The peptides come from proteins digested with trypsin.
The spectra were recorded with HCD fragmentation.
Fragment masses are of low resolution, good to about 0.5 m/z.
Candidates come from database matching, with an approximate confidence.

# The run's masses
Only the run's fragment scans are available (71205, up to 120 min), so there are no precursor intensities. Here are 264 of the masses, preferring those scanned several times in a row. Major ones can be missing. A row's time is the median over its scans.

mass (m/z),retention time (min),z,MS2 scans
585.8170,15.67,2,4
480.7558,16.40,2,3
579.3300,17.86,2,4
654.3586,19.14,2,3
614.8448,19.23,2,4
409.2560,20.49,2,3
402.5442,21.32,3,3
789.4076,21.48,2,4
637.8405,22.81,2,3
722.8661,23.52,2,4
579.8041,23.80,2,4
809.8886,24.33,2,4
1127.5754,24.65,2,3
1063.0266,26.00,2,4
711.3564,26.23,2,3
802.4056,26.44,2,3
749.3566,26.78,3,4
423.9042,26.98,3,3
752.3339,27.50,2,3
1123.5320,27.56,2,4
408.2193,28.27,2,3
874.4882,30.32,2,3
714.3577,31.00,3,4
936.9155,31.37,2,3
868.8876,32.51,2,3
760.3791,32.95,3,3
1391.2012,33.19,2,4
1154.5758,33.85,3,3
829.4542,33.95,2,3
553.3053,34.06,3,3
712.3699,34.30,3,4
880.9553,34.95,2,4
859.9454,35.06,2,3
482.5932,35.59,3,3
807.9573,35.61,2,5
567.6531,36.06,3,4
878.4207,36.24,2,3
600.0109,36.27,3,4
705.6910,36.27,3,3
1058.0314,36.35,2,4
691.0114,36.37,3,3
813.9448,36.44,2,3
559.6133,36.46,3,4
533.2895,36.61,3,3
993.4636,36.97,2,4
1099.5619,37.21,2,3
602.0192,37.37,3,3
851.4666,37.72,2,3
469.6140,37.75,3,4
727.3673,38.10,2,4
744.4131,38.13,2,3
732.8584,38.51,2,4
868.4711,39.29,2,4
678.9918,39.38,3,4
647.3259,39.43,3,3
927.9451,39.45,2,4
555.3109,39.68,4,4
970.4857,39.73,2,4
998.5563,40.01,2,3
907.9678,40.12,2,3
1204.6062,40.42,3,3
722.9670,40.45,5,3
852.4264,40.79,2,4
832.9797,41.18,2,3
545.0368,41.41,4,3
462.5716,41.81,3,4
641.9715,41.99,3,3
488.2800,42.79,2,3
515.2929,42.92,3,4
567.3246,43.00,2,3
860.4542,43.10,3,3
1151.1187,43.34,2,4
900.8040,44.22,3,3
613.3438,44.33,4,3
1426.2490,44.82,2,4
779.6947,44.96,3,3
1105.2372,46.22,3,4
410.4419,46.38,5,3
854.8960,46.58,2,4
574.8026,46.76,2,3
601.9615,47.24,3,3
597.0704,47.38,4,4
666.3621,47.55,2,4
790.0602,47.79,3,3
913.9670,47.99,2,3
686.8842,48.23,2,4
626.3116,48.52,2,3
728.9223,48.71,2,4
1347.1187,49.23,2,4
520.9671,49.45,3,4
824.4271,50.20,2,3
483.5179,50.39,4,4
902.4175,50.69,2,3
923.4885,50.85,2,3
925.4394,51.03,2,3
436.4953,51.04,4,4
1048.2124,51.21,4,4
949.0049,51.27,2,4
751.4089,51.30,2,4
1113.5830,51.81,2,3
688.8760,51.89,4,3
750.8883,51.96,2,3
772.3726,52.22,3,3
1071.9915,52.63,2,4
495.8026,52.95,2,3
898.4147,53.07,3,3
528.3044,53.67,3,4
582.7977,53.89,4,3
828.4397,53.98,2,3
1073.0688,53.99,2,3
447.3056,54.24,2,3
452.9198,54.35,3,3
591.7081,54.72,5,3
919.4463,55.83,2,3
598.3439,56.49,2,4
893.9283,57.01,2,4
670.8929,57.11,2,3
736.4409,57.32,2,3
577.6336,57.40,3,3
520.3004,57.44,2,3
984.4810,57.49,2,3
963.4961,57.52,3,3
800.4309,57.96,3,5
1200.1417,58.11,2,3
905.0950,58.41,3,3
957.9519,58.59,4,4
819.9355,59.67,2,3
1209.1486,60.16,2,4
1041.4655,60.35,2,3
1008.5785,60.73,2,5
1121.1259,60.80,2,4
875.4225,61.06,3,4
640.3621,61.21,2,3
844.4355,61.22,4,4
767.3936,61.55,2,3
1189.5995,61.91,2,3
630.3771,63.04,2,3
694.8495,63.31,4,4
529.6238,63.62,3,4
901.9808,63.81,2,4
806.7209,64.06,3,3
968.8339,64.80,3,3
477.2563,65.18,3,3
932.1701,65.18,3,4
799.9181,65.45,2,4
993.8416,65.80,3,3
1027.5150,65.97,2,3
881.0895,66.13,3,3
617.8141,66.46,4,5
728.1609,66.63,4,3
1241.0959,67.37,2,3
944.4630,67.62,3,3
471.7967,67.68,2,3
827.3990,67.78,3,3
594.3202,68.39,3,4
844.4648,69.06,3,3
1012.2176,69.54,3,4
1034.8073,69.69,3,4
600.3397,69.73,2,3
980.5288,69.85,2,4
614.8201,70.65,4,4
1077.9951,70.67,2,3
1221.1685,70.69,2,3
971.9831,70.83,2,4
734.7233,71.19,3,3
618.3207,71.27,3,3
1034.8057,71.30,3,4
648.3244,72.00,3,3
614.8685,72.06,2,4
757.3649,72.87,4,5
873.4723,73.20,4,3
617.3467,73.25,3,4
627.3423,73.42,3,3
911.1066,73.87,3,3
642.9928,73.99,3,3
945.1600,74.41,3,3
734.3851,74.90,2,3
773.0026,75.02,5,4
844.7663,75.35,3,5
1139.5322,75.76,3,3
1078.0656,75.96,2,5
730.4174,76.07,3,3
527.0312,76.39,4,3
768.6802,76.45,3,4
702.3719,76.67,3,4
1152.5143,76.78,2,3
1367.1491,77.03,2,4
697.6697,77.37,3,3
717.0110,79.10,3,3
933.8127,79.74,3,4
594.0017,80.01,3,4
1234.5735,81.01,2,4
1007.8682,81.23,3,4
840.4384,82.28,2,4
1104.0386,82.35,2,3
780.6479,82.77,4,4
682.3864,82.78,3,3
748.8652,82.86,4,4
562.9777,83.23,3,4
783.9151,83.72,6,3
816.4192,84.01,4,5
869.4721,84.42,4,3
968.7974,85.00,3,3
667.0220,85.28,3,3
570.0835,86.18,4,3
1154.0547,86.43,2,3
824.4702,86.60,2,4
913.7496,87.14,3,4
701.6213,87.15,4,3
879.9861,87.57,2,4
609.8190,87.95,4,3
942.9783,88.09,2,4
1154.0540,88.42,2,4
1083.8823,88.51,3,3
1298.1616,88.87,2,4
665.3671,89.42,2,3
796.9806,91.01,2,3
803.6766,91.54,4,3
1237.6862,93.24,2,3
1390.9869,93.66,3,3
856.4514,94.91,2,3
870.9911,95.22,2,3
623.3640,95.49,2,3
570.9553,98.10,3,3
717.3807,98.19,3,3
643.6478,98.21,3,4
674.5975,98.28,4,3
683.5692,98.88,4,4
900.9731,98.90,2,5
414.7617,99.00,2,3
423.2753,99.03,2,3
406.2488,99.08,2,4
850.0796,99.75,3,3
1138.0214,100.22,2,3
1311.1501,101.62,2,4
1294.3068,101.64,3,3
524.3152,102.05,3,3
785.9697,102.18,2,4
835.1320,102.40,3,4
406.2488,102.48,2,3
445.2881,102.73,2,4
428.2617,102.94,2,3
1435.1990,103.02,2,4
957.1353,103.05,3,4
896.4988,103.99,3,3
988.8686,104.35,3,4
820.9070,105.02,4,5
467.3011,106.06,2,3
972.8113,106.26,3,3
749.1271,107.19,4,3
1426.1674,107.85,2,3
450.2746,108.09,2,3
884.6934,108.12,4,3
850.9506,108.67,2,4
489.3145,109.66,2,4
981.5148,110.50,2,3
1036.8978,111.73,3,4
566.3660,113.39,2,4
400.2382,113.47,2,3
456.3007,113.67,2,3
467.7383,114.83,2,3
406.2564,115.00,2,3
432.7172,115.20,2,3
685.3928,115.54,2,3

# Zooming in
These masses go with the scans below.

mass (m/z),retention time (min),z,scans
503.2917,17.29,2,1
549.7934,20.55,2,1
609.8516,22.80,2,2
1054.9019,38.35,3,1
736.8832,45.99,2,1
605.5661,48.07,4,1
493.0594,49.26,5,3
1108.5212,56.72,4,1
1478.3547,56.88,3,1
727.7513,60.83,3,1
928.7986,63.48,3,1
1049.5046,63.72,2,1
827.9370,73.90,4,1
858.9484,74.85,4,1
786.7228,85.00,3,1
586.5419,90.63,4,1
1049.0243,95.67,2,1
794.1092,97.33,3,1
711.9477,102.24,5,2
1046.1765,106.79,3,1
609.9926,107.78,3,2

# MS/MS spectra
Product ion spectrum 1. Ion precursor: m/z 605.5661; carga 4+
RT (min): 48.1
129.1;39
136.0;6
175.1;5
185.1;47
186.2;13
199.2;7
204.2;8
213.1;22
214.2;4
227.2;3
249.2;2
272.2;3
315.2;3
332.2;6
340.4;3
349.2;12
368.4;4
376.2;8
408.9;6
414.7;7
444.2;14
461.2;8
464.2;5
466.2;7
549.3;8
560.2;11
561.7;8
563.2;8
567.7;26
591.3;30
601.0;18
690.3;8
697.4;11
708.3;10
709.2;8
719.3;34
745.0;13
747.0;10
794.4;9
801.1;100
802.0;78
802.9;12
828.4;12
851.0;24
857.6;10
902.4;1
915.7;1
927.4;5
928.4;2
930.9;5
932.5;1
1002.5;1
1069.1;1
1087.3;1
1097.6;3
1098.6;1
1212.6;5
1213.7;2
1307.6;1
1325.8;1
Ranked matches: {"RDATFKPDYLDGLVMHVEKGK": "high, 99%"}
Annotation: {"204.2": "y2", "332.2": "y3", "461.2": "y4", "560.2": "y5", "697.4": "y6", "349.2": "y6++", "828.4": "y7", "414.7": "y7++", "927.4": "y8", "464.2": "y8++", "1097.6": "y10", "549.3": "y10++", "1212.6": "y11", "1325.8": "y12", "745.0": "y13++", "851.0": "y15++", "567.7": "y15+++", "272.2": "b2", "444.2": "b4", "591.3": "b5", "719.3": "b6", "408.9": "b7++", "466.2": "b8++", "690.3": "b12++", "747.0": "b13++", "930.9": "b16++", "563.2": "a5", "129.1": "a1 or y1-H2O", "601.0": "parent-H2O++++", "136.0": "immonium Y", "928.4": "y8 isotope", "1098.6": "y10 isotope", "1213.7": "y11 isotope"}

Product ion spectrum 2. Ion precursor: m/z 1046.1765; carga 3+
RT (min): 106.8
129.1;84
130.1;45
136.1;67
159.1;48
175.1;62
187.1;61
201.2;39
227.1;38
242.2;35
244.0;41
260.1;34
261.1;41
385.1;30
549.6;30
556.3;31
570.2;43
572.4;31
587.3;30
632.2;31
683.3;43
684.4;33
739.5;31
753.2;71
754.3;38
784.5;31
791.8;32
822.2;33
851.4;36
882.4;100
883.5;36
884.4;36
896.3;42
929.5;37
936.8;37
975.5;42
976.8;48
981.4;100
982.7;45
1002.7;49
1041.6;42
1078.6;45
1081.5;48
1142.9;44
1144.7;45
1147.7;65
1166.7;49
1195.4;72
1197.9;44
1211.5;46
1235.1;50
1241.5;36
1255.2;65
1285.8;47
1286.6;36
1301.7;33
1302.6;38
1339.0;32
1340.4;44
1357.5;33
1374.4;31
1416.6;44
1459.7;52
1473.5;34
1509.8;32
Ranked matches: {"VGKEGVITVEDGTGLQDELDVVEGMQFDR picked at isotope +1": "fairly high, 85%"}
Annotation: {"175.1": "y1", "753.2": "y6", "882.4": "y7", "981.4": "y8", "1195.4": "y10", "976.8": "y17++", "570.2": "b6", "683.3": "b7", "784.5": "b8", "129.1": "a2", "754.3": "y6 isotope"}

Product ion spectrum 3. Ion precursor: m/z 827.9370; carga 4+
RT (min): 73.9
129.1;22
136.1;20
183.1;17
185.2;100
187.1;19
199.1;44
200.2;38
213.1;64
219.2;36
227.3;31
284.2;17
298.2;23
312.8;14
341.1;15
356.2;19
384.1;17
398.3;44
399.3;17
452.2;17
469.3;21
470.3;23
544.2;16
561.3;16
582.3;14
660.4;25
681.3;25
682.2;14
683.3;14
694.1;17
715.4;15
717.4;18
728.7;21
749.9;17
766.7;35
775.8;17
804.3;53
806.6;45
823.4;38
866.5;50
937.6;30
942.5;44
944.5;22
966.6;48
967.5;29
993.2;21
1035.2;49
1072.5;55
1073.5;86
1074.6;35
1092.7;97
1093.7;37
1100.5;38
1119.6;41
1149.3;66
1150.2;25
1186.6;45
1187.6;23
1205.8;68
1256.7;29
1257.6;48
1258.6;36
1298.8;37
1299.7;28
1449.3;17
Ranked matches: {"LVAQSDVSVLIN[Deamidated]GQSGTGKEIFAQAIHNASPR": "medium, 80%"}
Annotation: {"544.2": "y5", "681.3": "y6", "942.5": "y18++", "1035.2": "y20++", "1092.7": "y21++", "728.7": "y21+++", "1149.3": "y22++", "766.7": "y22+++", "1205.8": "y23++", "804.3": "y23+++", "1298.8": "y25++", "866.5": "y25+++", "937.6": "y27+++", "1449.3": "y28++", "966.6": "y28+++", "213.1": "b2", "284.2": "b3", "993.2": "b20++", "185.2": "a2", "341.1": "y3-H2O or y6++", "823.4": "parent-H2O++++", "682.2": "y6 isotope"}

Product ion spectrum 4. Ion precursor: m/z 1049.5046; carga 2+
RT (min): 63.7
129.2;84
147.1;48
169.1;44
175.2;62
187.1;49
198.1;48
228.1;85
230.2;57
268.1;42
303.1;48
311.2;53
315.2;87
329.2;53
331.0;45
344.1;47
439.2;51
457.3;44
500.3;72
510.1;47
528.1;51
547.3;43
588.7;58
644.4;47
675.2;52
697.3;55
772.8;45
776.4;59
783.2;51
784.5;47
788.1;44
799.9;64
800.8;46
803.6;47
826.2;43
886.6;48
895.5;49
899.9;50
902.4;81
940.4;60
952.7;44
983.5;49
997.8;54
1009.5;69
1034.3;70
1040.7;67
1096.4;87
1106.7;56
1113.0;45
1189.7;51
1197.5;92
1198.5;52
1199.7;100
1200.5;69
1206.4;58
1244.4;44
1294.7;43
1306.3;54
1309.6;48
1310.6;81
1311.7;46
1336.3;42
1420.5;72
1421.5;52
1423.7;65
Ranked matches: none found

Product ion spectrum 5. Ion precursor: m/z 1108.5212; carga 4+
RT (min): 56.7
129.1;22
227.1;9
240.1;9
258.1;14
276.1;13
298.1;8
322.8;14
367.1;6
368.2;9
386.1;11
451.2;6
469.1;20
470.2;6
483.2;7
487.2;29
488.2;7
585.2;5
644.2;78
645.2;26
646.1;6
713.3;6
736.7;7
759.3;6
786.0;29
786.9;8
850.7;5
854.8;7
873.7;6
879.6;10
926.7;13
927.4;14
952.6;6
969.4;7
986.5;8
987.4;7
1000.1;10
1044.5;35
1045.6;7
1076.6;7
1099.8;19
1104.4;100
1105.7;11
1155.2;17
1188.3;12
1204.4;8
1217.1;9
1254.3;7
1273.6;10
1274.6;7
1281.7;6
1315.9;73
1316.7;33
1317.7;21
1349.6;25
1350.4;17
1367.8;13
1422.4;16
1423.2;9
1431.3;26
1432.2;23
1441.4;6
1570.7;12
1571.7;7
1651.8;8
Ranked matches: {"EQKTPEGQAPEEIIMDQHEEIEAVEPEASAEQVDPRDEK": "high, 99%"}
Annotation: {"276.1": "y2", "644.2": "y5", "322.8": "y5++", "759.3": "y6", "986.5": "y8", "1273.6": "y11", "1570.7": "y14", "786.0": "y14++", "850.7": "y15++", "1000.1": "y18++", "1254.3": "y22++", "1441.4": "y25++", "1155.2": "y30+++", "1315.9": "y35+++", "1349.6": "y36+++", "258.1": "b2", "386.1": "b3", "487.2": "b4", "713.3": "b6", "1217.1": "b21++", "1281.7": "b22++", "1431.3": "b25++", "129.1": "y1-H2O", "240.1": "b2-H2O", "368.2": "b3-H2O", "469.1": "b4-H2O", "488.2": "b4 isotope", "645.2": "y5 isotope", "1274.6": "y11 isotope", "1571.7": "y14 isotope"}

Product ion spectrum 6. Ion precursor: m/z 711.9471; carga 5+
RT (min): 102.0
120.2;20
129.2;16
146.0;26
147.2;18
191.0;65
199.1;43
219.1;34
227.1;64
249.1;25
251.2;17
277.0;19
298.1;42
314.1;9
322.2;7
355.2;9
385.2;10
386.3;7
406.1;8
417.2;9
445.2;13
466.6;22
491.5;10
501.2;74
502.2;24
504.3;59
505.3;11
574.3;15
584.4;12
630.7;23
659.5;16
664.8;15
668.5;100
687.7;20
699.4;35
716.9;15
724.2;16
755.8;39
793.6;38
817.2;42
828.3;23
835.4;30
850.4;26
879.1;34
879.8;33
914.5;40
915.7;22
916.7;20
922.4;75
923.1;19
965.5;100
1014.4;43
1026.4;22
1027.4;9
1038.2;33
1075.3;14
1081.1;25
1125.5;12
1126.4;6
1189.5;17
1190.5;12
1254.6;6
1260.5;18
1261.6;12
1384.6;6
Ranked matches: {"MSPEAFEESVDAIRLAALDLHAYWMAHPQEK": "high, 99%"}
Annotation: {"501.2": "y4", "251.2": "y4++", "355.2": "y6++", "1026.4": "y8", "1189.5": "y9", "1260.5": "y10", "699.4": "y11++", "817.2": "y21+++", "850.4": "y22+++", "879.1": "y23+++", "922.4": "y24+++", "965.5": "y25+++", "1038.2": "y27+++", "1081.1": "y28+++", "219.1": "b2", "445.2": "b4", "129.2": "y1-H2O", "298.1": "b3-H2O", "191.0": "a2", "417.2": "a4", "1014.4": "y26+++ or b19-H2O++", "120.2": "immonium F", "502.2": "y4 isotope", "1027.4": "y8 isotope", "1190.5": "y9 isotope", "1261.6": "y10 isotope"}

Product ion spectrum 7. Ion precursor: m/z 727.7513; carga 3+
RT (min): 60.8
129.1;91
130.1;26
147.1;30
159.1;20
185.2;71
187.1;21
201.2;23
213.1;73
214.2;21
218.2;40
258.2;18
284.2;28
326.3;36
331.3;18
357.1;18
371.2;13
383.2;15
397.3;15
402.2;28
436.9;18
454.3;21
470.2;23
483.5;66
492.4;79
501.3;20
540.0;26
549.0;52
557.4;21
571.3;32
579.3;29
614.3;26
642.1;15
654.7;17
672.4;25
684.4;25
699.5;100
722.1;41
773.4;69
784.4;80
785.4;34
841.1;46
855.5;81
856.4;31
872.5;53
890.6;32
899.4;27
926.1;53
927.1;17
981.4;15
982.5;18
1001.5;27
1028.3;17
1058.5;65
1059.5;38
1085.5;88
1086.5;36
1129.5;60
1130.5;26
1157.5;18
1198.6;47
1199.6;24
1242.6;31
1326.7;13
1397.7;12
Ranked matches: {"TRVSLGLKQLGEDPWVAIAK": "high, 98%"}
Annotation: {"147.1": "y1", "218.2": "y2", "331.3": "y3", "402.2": "y4", "501.3": "y5", "784.4": "y7", "899.4": "y8", "1085.5": "y10", "1198.6": "y11", "1326.7": "y12", "258.2": "b2", "357.1": "b3", "557.4": "b5", "614.3": "b6", "855.5": "b8", "492.4": "b9++", "549.0": "b10++", "1397.7": "b13", "699.5": "b13++", "841.1": "b15++", "890.6": "b16++", "926.1": "b17++", "982.5": "b18++", "129.1": "y1-H2O", "540.0": "b10-H2O++", "642.1": "b12++ or y18+++", "722.1": "parent-H2O+++", "159.1": "immonium W", "785.4": "y7 isotope", "856.4": "b8 isotope", "1086.5": "y10 isotope", "1199.6": "y11 isotope"}

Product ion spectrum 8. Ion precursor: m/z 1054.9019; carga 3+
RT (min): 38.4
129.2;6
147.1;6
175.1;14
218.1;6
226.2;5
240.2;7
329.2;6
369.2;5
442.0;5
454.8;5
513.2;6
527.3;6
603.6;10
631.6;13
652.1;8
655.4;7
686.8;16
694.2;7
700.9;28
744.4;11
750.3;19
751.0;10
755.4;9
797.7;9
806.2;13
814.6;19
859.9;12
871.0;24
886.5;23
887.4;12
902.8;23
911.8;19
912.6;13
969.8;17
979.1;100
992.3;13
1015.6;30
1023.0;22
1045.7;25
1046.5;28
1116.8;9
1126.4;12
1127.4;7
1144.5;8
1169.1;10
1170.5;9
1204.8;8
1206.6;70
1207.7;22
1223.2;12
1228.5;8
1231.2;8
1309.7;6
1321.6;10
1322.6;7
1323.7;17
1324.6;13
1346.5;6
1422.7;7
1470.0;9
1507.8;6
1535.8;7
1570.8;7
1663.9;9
Ranked matches: {"GLKERYELHHHVQITDPAIVAAATLSHR": "fairly high, 90%"}
Annotation: {"175.1": "y1", "755.4": "y7", "1206.6": "y12", "1321.6": "y13", "1422.7": "y14", "1535.8": "y15", "1663.9": "y16", "1144.5": "y21++", "1126.4": "b9", "700.9": "b11++", "750.3": "b12++", "814.6": "b13++", "871.0": "b14++", "979.1": "b16++", "1169.1": "b20++", "1204.8": "b21++", "1231.2": "b22-H2O++", "1127.4": "b9 isotope", "1207.7": "y12 isotope", "1322.6": "y13 isotope"}

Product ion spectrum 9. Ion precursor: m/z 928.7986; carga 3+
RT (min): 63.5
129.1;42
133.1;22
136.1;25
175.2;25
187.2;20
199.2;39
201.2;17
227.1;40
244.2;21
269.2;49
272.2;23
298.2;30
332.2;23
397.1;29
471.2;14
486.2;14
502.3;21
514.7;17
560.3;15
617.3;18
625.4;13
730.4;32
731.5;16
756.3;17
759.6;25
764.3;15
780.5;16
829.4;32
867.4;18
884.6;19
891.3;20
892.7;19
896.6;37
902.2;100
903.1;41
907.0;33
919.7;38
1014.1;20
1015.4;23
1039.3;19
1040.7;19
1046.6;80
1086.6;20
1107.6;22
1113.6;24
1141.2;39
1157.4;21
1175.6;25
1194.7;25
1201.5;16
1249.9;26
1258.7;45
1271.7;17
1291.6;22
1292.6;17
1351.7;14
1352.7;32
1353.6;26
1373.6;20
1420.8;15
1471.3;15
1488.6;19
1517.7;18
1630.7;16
Ranked matches: {"MHQGQLEIDKSPEGQFTQLMTLPR": "high, 99%"}
Annotation: {"175.2": "y1", "272.2": "y2", "486.2": "y4", "617.3": "y5", "730.4": "y6", "1291.6": "y11", "1420.8": "y12", "1517.7": "y13", "759.6": "y13++", "867.4": "y15++", "1194.7": "y21++", "1258.7": "y22++", "269.2": "b2", "397.1": "b3", "199.2": "b3++", "1141.2": "b20-H2O++", "731.5": "y6 isotope", "1292.6": "y11 isotope"}

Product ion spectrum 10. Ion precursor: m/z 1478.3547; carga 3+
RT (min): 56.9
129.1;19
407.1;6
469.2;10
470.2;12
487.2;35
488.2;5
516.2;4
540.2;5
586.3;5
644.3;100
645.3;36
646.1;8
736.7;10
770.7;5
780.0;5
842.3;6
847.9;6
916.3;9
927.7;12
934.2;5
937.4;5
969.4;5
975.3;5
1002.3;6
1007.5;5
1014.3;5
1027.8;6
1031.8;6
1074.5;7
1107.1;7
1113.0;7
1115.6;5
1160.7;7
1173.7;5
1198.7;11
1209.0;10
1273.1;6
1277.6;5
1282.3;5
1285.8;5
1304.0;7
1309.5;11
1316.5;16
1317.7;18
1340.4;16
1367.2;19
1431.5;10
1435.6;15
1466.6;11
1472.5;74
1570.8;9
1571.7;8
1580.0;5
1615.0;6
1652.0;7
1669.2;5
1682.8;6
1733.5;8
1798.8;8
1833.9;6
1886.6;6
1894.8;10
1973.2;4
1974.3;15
Ranked matches: {"EQKTPEGQAPEEIIMDQHEEIEAVEPEASAEQVDPRDEK picked at isotope +2": "medium, 65%", "EQKTPEGQAPEEIIMDQ[Deamidated]HEEIEAVEPEASAEQVDPRDEK picked at isotope +1": "very low, 10%"}
Either deamidation, or the instrument picked a heavier isotope.
Annotation for the leading candidate: {"644.3": "y5", "1115.6": "y9", "1570.8": "y14", "1798.8": "y16", "1973.2": "y35++", "487.2": "b4", "1031.8": "b18++", "1160.7": "b20++", "1431.5": "b25++", "1580.0": "b28++", "1894.8": "b34++", "129.1": "y1-H2O", "1682.8": "y15-NH3", "469.2": "b4-H2O", "470.2": "b4-NH3", "1472.5": "parent-NH3+++", "488.2": "b4 isotope", "645.3": "y5 isotope", "1571.7": "y14 isotope"}

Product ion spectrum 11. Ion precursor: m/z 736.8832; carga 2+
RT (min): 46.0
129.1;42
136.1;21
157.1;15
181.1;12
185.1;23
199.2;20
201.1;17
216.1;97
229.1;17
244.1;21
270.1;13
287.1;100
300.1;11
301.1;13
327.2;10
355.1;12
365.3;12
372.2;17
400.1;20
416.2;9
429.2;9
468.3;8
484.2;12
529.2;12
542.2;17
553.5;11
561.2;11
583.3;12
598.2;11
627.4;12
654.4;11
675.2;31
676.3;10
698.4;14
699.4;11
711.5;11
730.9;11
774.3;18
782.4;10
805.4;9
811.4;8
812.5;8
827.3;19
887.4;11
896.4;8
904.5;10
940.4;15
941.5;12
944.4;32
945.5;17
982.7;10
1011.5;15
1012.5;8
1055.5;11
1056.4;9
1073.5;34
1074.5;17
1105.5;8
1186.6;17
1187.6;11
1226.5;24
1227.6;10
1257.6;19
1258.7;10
Ranked matches: {"SQAIEGLVKANDID": "high, 99%"}
Annotation: {"675.2": "y6", "774.3": "y7", "887.4": "y8", "944.4": "y9", "1073.5": "y10", "1186.6": "y11", "1257.6": "y12", "216.1": "b2", "287.1": "b3", "400.1": "b4", "529.2": "b5", "1226.5": "b12", "1055.5": "y10-H2O", "270.1": "b3-NH3", "372.2": "a4", "676.3": "y6 isotope", "945.5": "y9 isotope", "1074.5": "y10 isotope", "1187.6": "y11 isotope", "1227.6": "b12 isotope", "1258.7": "y12 isotope"}

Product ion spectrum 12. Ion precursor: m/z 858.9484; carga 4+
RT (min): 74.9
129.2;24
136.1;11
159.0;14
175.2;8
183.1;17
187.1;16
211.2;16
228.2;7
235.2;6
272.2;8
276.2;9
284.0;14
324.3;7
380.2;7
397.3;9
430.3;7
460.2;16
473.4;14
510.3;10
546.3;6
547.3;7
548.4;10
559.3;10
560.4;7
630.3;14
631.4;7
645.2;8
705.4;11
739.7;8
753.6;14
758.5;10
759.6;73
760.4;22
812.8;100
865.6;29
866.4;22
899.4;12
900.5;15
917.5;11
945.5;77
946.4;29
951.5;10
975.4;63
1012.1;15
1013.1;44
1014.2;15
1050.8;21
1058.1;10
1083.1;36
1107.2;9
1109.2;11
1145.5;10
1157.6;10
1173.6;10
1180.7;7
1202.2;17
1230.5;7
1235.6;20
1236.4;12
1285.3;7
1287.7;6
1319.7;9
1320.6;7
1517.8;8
Ranked matches: {"GEPLLAQQHIEGHYQVDPSLFKPNADFLLR": "high, 99%"}
Annotation: {"175.2": "y1", "548.4": "y4", "945.5": "y8", "473.4": "y8++", "1517.8": "y13", "759.6": "y13++", "1012.1": "y17++", "1109.2": "y19++", "739.7": "y19+++", "1173.6": "y20++", "1230.5": "y21++", "951.5": "y24+++", "975.4": "y25+++", "1013.1": "y26+++", "1083.1": "y28+++", "187.1": "b2", "284.0": "b3", "397.3": "b4", "510.3": "b5", "1107.2": "b20++", "1180.7": "b21++", "645.2": "y5-H2O", "1235.6": "b22-H2O++", "159.0": "a2", "1050.8": "b19++ or y27+++", "136.1": "immonium Y", "946.4": "y8 isotope"}

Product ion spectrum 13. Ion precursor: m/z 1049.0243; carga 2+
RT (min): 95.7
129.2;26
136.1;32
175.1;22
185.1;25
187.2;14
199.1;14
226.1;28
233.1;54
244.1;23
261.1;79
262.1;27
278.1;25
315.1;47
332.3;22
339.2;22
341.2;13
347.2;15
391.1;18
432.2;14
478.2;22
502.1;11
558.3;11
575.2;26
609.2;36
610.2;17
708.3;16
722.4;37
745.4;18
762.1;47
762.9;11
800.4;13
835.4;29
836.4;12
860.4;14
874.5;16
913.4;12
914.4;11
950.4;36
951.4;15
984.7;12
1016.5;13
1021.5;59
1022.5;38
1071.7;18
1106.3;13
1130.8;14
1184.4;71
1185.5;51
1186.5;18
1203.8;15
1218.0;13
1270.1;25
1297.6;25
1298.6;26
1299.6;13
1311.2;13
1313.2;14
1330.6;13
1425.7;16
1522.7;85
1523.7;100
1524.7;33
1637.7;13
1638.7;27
Ranked matches: {"LFAQDPQLYADIIMSSER": "high, 99%"}
Annotation: {"175.1": "y1", "391.1": "y3", "478.2": "y4", "609.2": "y5", "722.4": "y6", "835.4": "y7", "950.4": "y8", "1021.5": "y9", "1184.4": "y10", "1297.6": "y11", "1425.7": "y12", "1522.7": "y13", "762.1": "y13++", "1637.7": "y14", "261.1": "b2", "332.3": "b3", "575.2": "b5", "800.4": "b7", "913.4": "b8", "244.1": "b2-NH3", "558.3": "b5-NH3", "233.1": "a2", "432.2": "a4", "136.1": "immonium Y", "610.2": "y5 isotope", "836.4": "y7 isotope", "951.4": "y8 isotope", "1022.5": "y9 isotope", "1185.5": "y10 isotope", "1523.7": "y13 isotope"}

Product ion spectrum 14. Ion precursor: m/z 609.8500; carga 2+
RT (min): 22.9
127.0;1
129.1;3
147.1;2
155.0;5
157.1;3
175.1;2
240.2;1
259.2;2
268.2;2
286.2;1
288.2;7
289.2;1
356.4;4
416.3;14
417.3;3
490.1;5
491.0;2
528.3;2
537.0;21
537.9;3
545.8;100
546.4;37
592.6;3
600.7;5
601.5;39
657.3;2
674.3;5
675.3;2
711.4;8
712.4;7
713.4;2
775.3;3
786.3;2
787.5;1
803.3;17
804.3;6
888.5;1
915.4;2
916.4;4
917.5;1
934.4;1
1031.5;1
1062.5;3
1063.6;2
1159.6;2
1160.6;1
Ranked matches: {"RFQLEELRK": "high, 98%"}
Annotation: {"416.3": "y3", "1062.5": "y8", "803.3": "b6", "916.4": "b7", "537.0": "b8++", "786.3": "b6-NH3", "775.3": "a6", "417.3": "y3 isotope", "804.3": "b6 isotope", "917.5": "b7 isotope", "1063.6": "y8 isotope"}

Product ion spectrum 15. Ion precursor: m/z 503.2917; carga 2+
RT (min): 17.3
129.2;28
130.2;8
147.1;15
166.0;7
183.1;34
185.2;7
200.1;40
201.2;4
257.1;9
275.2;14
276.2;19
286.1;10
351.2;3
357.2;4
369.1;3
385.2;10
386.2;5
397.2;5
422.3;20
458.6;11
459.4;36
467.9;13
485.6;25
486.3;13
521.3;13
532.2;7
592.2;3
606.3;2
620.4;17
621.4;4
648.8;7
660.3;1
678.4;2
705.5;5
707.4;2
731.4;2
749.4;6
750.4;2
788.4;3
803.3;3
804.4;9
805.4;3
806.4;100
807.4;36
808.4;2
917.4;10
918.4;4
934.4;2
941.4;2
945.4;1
Ranked matches: {"AQGEVVFKK": "high, 99%"}
Annotation: {"147.1": "y1", "275.2": "y2", "422.3": "y3", "521.3": "y4", "620.4": "y5", "749.4": "y6", "806.4": "y7", "467.9": "y8++", "200.1": "b2", "257.1": "b3", "386.2": "b4", "788.4": "y7-H2O", "917.4": "y8-NH3", "183.1": "b2-NH3", "369.1": "b4-NH3", "621.4": "y5 isotope", "750.4": "y6 isotope", "807.4": "y7 isotope", "918.4": "y8-NH3 isotope"}

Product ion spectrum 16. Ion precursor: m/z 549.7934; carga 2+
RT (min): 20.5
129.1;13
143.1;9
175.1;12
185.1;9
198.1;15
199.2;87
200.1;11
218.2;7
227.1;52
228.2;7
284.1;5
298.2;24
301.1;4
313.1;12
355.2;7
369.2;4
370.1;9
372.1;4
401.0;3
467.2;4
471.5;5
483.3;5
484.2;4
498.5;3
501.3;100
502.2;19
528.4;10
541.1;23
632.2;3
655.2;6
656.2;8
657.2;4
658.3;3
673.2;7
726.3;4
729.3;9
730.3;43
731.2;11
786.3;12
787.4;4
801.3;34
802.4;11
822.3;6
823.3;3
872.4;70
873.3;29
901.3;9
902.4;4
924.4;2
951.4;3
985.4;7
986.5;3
Ranked matches: {"ILAAGGDPGEAK": "high, 99%"}
Annotation: {"218.2": "y2", "501.3": "y5", "673.2": "y7", "730.3": "y8", "801.3": "y9", "872.4": "y10", "985.4": "y11", "227.1": "b2", "298.2": "b3", "369.2": "b4", "483.3": "b6", "129.1": "y1-H2O", "655.2": "y7-H2O", "656.2": "y7-NH3", "199.2": "a2", "924.4": "a11", "541.1": "parent-H2O++", "502.2": "y5 isotope", "657.2": "y7-NH3 isotope", "731.2": "y8 isotope", "802.4": "y9 isotope", "873.3": "y10 isotope", "986.5": "y11 isotope"}

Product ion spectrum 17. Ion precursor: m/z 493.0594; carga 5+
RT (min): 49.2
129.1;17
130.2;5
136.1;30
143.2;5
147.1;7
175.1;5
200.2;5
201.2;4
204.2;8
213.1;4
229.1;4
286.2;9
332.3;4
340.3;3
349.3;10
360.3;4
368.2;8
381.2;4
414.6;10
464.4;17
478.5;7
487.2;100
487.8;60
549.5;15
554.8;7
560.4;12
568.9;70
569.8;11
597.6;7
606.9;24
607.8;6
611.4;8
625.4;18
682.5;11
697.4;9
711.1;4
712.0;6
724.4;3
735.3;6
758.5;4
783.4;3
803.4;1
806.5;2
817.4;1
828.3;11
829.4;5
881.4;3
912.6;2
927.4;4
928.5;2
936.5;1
Against scan 1, the neutral mass is about 42.03 Da heavier. Shared peaks include scan 1's y5, y6, y6++, y7, y7++, y8, y8++ and y10++. Shifted by that mass, divided by the ion's charge: scan 1's b8++ to 487.2.
Ranked matches: {"[Acetyl]-RDATFKPDYLDGLVMHVEKGK": "low, 55%", "RDATFK[Acetyl]PDYLDGLVMHVEKGK": "very low, 15%"}
Positional isomers that this scan does not fully resolve.
Annotation for the leading candidate: {"147.1": "y1", "204.2": "y2", "332.3": "y3", "560.4": "y5", "697.4": "y6", "349.3": "y6++", "828.3": "y7", "414.6": "y7++", "927.4": "y8", "464.4": "y8++", "549.5": "y10++", "606.9": "y11++", "381.2": "b6++", "487.2": "b8++", "568.9": "b9++", "625.4": "b10++", "129.1": "y1-H2O", "368.2": "b3-NH3", "286.2": "a2", "136.1": "immonium Y", "829.4": "y7 isotope", "928.5": "y8 isotope"}

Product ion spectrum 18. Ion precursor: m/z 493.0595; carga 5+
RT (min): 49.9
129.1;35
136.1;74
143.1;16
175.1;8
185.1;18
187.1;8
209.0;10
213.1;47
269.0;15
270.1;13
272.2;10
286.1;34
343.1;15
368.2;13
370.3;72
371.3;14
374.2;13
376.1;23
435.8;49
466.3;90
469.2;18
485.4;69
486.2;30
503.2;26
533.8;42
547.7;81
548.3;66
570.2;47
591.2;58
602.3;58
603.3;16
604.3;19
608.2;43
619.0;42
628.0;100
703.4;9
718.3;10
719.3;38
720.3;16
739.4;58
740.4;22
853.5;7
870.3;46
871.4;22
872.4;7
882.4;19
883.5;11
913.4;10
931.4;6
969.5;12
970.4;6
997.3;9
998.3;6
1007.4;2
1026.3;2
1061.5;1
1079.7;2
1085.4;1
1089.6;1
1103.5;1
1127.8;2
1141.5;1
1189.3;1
Compared with scan 1, the neutral mass is about 42.03 Da heavier. The peaks in common include that scan's b2, b5, b6 and b8++. Moved by the same mass, divided by the ion's charge: that scan's y3 to 374.2, y4 to 503.2, y5 to 602.3, y6 to 739.4, y6++ to 370.3.
Ranked matches: {"RDATFKPDYLDGLVMHVEK[Acetyl]GK": "fairly high, 85%"}
Annotation: {"374.2": "y3", "503.2": "y4", "602.3": "y5", "739.4": "y6", "370.3": "y6++", "870.3": "y7", "969.5": "y8", "485.4": "y8++", "570.2": "y10++", "628.0": "y11++", "272.2": "b2", "343.1": "b3", "591.2": "b5", "719.3": "b6", "931.4": "b8", "466.3": "b8++", "547.7": "b9++", "604.3": "b10++", "187.1": "y2-NH3", "913.4": "b8-H2O", "129.1": "a1 or y1-H2O", "136.1": "immonium Y", "603.3": "y5 isotope", "720.3": "b6 isotope", "740.4": "y6 isotope", "871.4": "y7 isotope", "970.4": "y8 isotope"}

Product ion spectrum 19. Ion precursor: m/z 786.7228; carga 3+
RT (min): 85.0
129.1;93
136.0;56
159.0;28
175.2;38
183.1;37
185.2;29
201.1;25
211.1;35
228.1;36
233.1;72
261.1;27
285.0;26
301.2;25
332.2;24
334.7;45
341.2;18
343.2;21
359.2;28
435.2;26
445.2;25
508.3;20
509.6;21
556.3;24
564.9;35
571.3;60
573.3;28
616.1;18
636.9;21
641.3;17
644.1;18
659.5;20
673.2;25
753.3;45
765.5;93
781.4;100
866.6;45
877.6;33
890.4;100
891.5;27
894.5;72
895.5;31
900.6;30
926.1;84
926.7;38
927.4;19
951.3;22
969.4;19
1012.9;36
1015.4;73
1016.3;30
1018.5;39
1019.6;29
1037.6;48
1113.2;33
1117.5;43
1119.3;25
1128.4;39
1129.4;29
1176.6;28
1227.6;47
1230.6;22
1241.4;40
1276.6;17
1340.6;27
Ranked matches: {"HM[Oxidation]GWTEAADLIVKGMEGAINAK": "high, 99%"}
Annotation: {"332.2": "y3", "445.2": "y4", "573.3": "y6", "890.4": "y9", "1018.5": "y10", "1117.5": "y11", "1230.6": "y12", "616.1": "y12++", "765.5": "y15++", "673.2": "y19+++", "1037.6": "y20++", "285.0": "b2", "1015.4": "b9", "508.3": "b9++", "1128.4": "b10", "564.9": "b10++", "1241.4": "b11", "1340.6": "b12", "129.1": "y1-H2O", "201.1": "y2-NH3", "556.3": "y6-NH3", "509.6": "y10++ or b14+++", "159.0": "immonium W", "891.5": "y9 isotope", "1016.3": "b9 isotope", "1019.6": "y10 isotope", "1129.4": "b10 isotope"}

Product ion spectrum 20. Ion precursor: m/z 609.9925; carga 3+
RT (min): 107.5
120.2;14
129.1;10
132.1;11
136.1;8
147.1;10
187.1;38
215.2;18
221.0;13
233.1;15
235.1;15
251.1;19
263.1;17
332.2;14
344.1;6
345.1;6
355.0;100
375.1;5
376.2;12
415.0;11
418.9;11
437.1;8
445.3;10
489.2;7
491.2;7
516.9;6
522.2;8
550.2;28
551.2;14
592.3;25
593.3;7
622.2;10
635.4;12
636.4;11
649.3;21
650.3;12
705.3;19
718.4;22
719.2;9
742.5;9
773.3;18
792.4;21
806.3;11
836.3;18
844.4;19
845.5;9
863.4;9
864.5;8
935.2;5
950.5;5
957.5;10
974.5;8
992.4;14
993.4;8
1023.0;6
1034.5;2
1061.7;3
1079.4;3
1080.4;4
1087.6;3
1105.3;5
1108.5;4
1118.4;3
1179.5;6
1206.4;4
Ranked matches: {"TLFEMTLGETLFLNAK": "high, 99%"}
Annotation: {"147.1": "y1", "332.2": "y3", "445.3": "y4", "592.3": "y5", "705.3": "y6", "806.3": "y7", "992.4": "y9", "215.2": "b2", "491.2": "b4", "622.2": "b5", "836.3": "b7", "129.1": "y1-H2O", "974.5": "y9-H2O", "1087.6": "y10-H2O", "344.1": "b3-H2O", "187.1": "a2", "593.3": "y5 isotope", "993.4": "y9 isotope"}

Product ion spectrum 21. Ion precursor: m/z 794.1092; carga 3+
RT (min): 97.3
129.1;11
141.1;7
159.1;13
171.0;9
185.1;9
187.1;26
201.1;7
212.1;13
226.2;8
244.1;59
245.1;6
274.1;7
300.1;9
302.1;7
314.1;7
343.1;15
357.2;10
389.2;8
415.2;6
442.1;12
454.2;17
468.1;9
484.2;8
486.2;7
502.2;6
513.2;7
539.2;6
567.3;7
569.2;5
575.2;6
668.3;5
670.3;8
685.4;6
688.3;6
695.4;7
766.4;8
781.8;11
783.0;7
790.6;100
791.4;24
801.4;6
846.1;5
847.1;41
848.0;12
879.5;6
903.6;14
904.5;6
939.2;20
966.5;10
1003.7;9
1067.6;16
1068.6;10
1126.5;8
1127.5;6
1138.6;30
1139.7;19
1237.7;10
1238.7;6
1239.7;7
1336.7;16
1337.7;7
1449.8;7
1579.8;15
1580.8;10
Ranked matches: {"GESTEALLPNMVATSLAKLPIPK": "high, 99%"}
Annotation: {"244.1": "y2", "357.2": "y3", "454.2": "y4", "567.3": "y5", "695.4": "y6", "766.4": "y7", "879.5": "y8", "966.5": "y9", "1067.6": "y10", "1138.6": "y11", "1237.7": "y12", "685.4": "y13++", "1579.8": "y15", "790.6": "y15++", "847.1": "y16++", "903.6": "y17++", "939.2": "y18++", "187.1": "b2", "274.1": "b3", "575.2": "b6", "688.3": "b7", "801.4": "b8", "129.1": "y1-H2O", "486.2": "b5-H2O", "670.3": "b7-H2O", "159.1": "a2", "1003.7": "y19++ or b20-H2O++", "1068.6": "y10 isotope", "1139.7": "y11 isotope", "1238.7": "y12 isotope", "1580.8": "y15 isotope"}

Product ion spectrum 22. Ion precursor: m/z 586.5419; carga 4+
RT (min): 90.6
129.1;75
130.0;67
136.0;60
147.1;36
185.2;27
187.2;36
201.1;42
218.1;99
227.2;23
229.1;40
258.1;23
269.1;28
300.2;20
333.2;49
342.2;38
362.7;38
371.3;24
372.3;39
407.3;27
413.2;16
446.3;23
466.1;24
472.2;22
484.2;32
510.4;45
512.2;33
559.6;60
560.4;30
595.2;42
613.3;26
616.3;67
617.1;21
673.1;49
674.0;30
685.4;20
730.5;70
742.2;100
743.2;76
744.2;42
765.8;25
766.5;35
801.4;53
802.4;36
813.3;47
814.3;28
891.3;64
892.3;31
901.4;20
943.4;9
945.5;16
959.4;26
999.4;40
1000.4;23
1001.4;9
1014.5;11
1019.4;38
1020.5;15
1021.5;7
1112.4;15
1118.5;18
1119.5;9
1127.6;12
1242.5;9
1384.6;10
Ranked matches: {"HMGWTEAADLIVKGMEGAIN[Deamidated]AK": "high, 99%"}
Annotation: {"147.1": "y1", "218.1": "y2", "333.2": "y3", "446.3": "y4", "891.3": "y9", "1019.4": "y10", "510.4": "y10++", "1118.5": "y11", "559.6": "y11++", "616.3": "y12++", "673.1": "y13++", "730.5": "y14++", "765.8": "y15++", "801.4": "y16++", "269.1": "b2", "512.2": "b4", "742.2": "b6", "813.3": "b7", "407.3": "b7++", "999.4": "b9", "1112.4": "b10", "129.1": "y1-H2O", "595.2": "b5-H2O", "613.3": "b5 or b11++", "814.3": "b7 isotope", "892.3": "y9 isotope", "1000.4": "b9 isotope", "1020.5": "y10 isotope", "1119.5": "y11 isotope"}

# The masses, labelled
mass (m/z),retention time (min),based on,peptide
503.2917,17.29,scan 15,AQGEVVFKK
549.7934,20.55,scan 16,ILAAGGDPGEAK
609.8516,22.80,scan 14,RFQLEELRK
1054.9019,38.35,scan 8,GLKERYELHHHVQITDPAIVAAATLSHR
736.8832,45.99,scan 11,SQAIEGLVKANDID
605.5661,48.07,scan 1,RDATFKPDYLDGLVMHVEKGK
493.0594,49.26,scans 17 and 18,RDATFKPDYLDGLVMHVEK[Acetyl]GK
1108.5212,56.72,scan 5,EQKTPEGQAPEEIIMDQHEEIEAVEPEASAEQVDPRDEK
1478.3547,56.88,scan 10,EQKTPEGQAPEEIIMDQHEEIEAVEPEASAEQVDPRDEK picked at isotope +2 (uncertain)
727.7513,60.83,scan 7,TRVSLGLKQLGEDPWVAIAK
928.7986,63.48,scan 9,MHQGQLEIDKSPEGQFTQLMTLPR
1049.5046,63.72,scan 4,unknown
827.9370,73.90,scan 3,LVAQSDVSVLIN[Deamidated]GQSGTGKEIFAQAIHNASPR (uncertain)
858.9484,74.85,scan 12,GEPLLAQQHIEGHYQVDPSLFKPNADFLLR
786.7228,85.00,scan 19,HM[Oxidation]GWTEAADLIVKGMEGAINAK
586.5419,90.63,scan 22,HMGWTEAADLIVKGMEGAIN[Deamidated]AK
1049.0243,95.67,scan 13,LFAQDPQLYADIIMSSER
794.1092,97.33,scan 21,GESTEALLPNMVATSLAKLPIPK
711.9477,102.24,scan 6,MSPEAFEESVDAIRLAALDLHAYWMAHPQEK
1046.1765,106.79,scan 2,VGKEGVITVEDGTGLQDELDVVEGMQFDR picked at isotope +1
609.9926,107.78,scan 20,TLFEMTLGETLFLNAK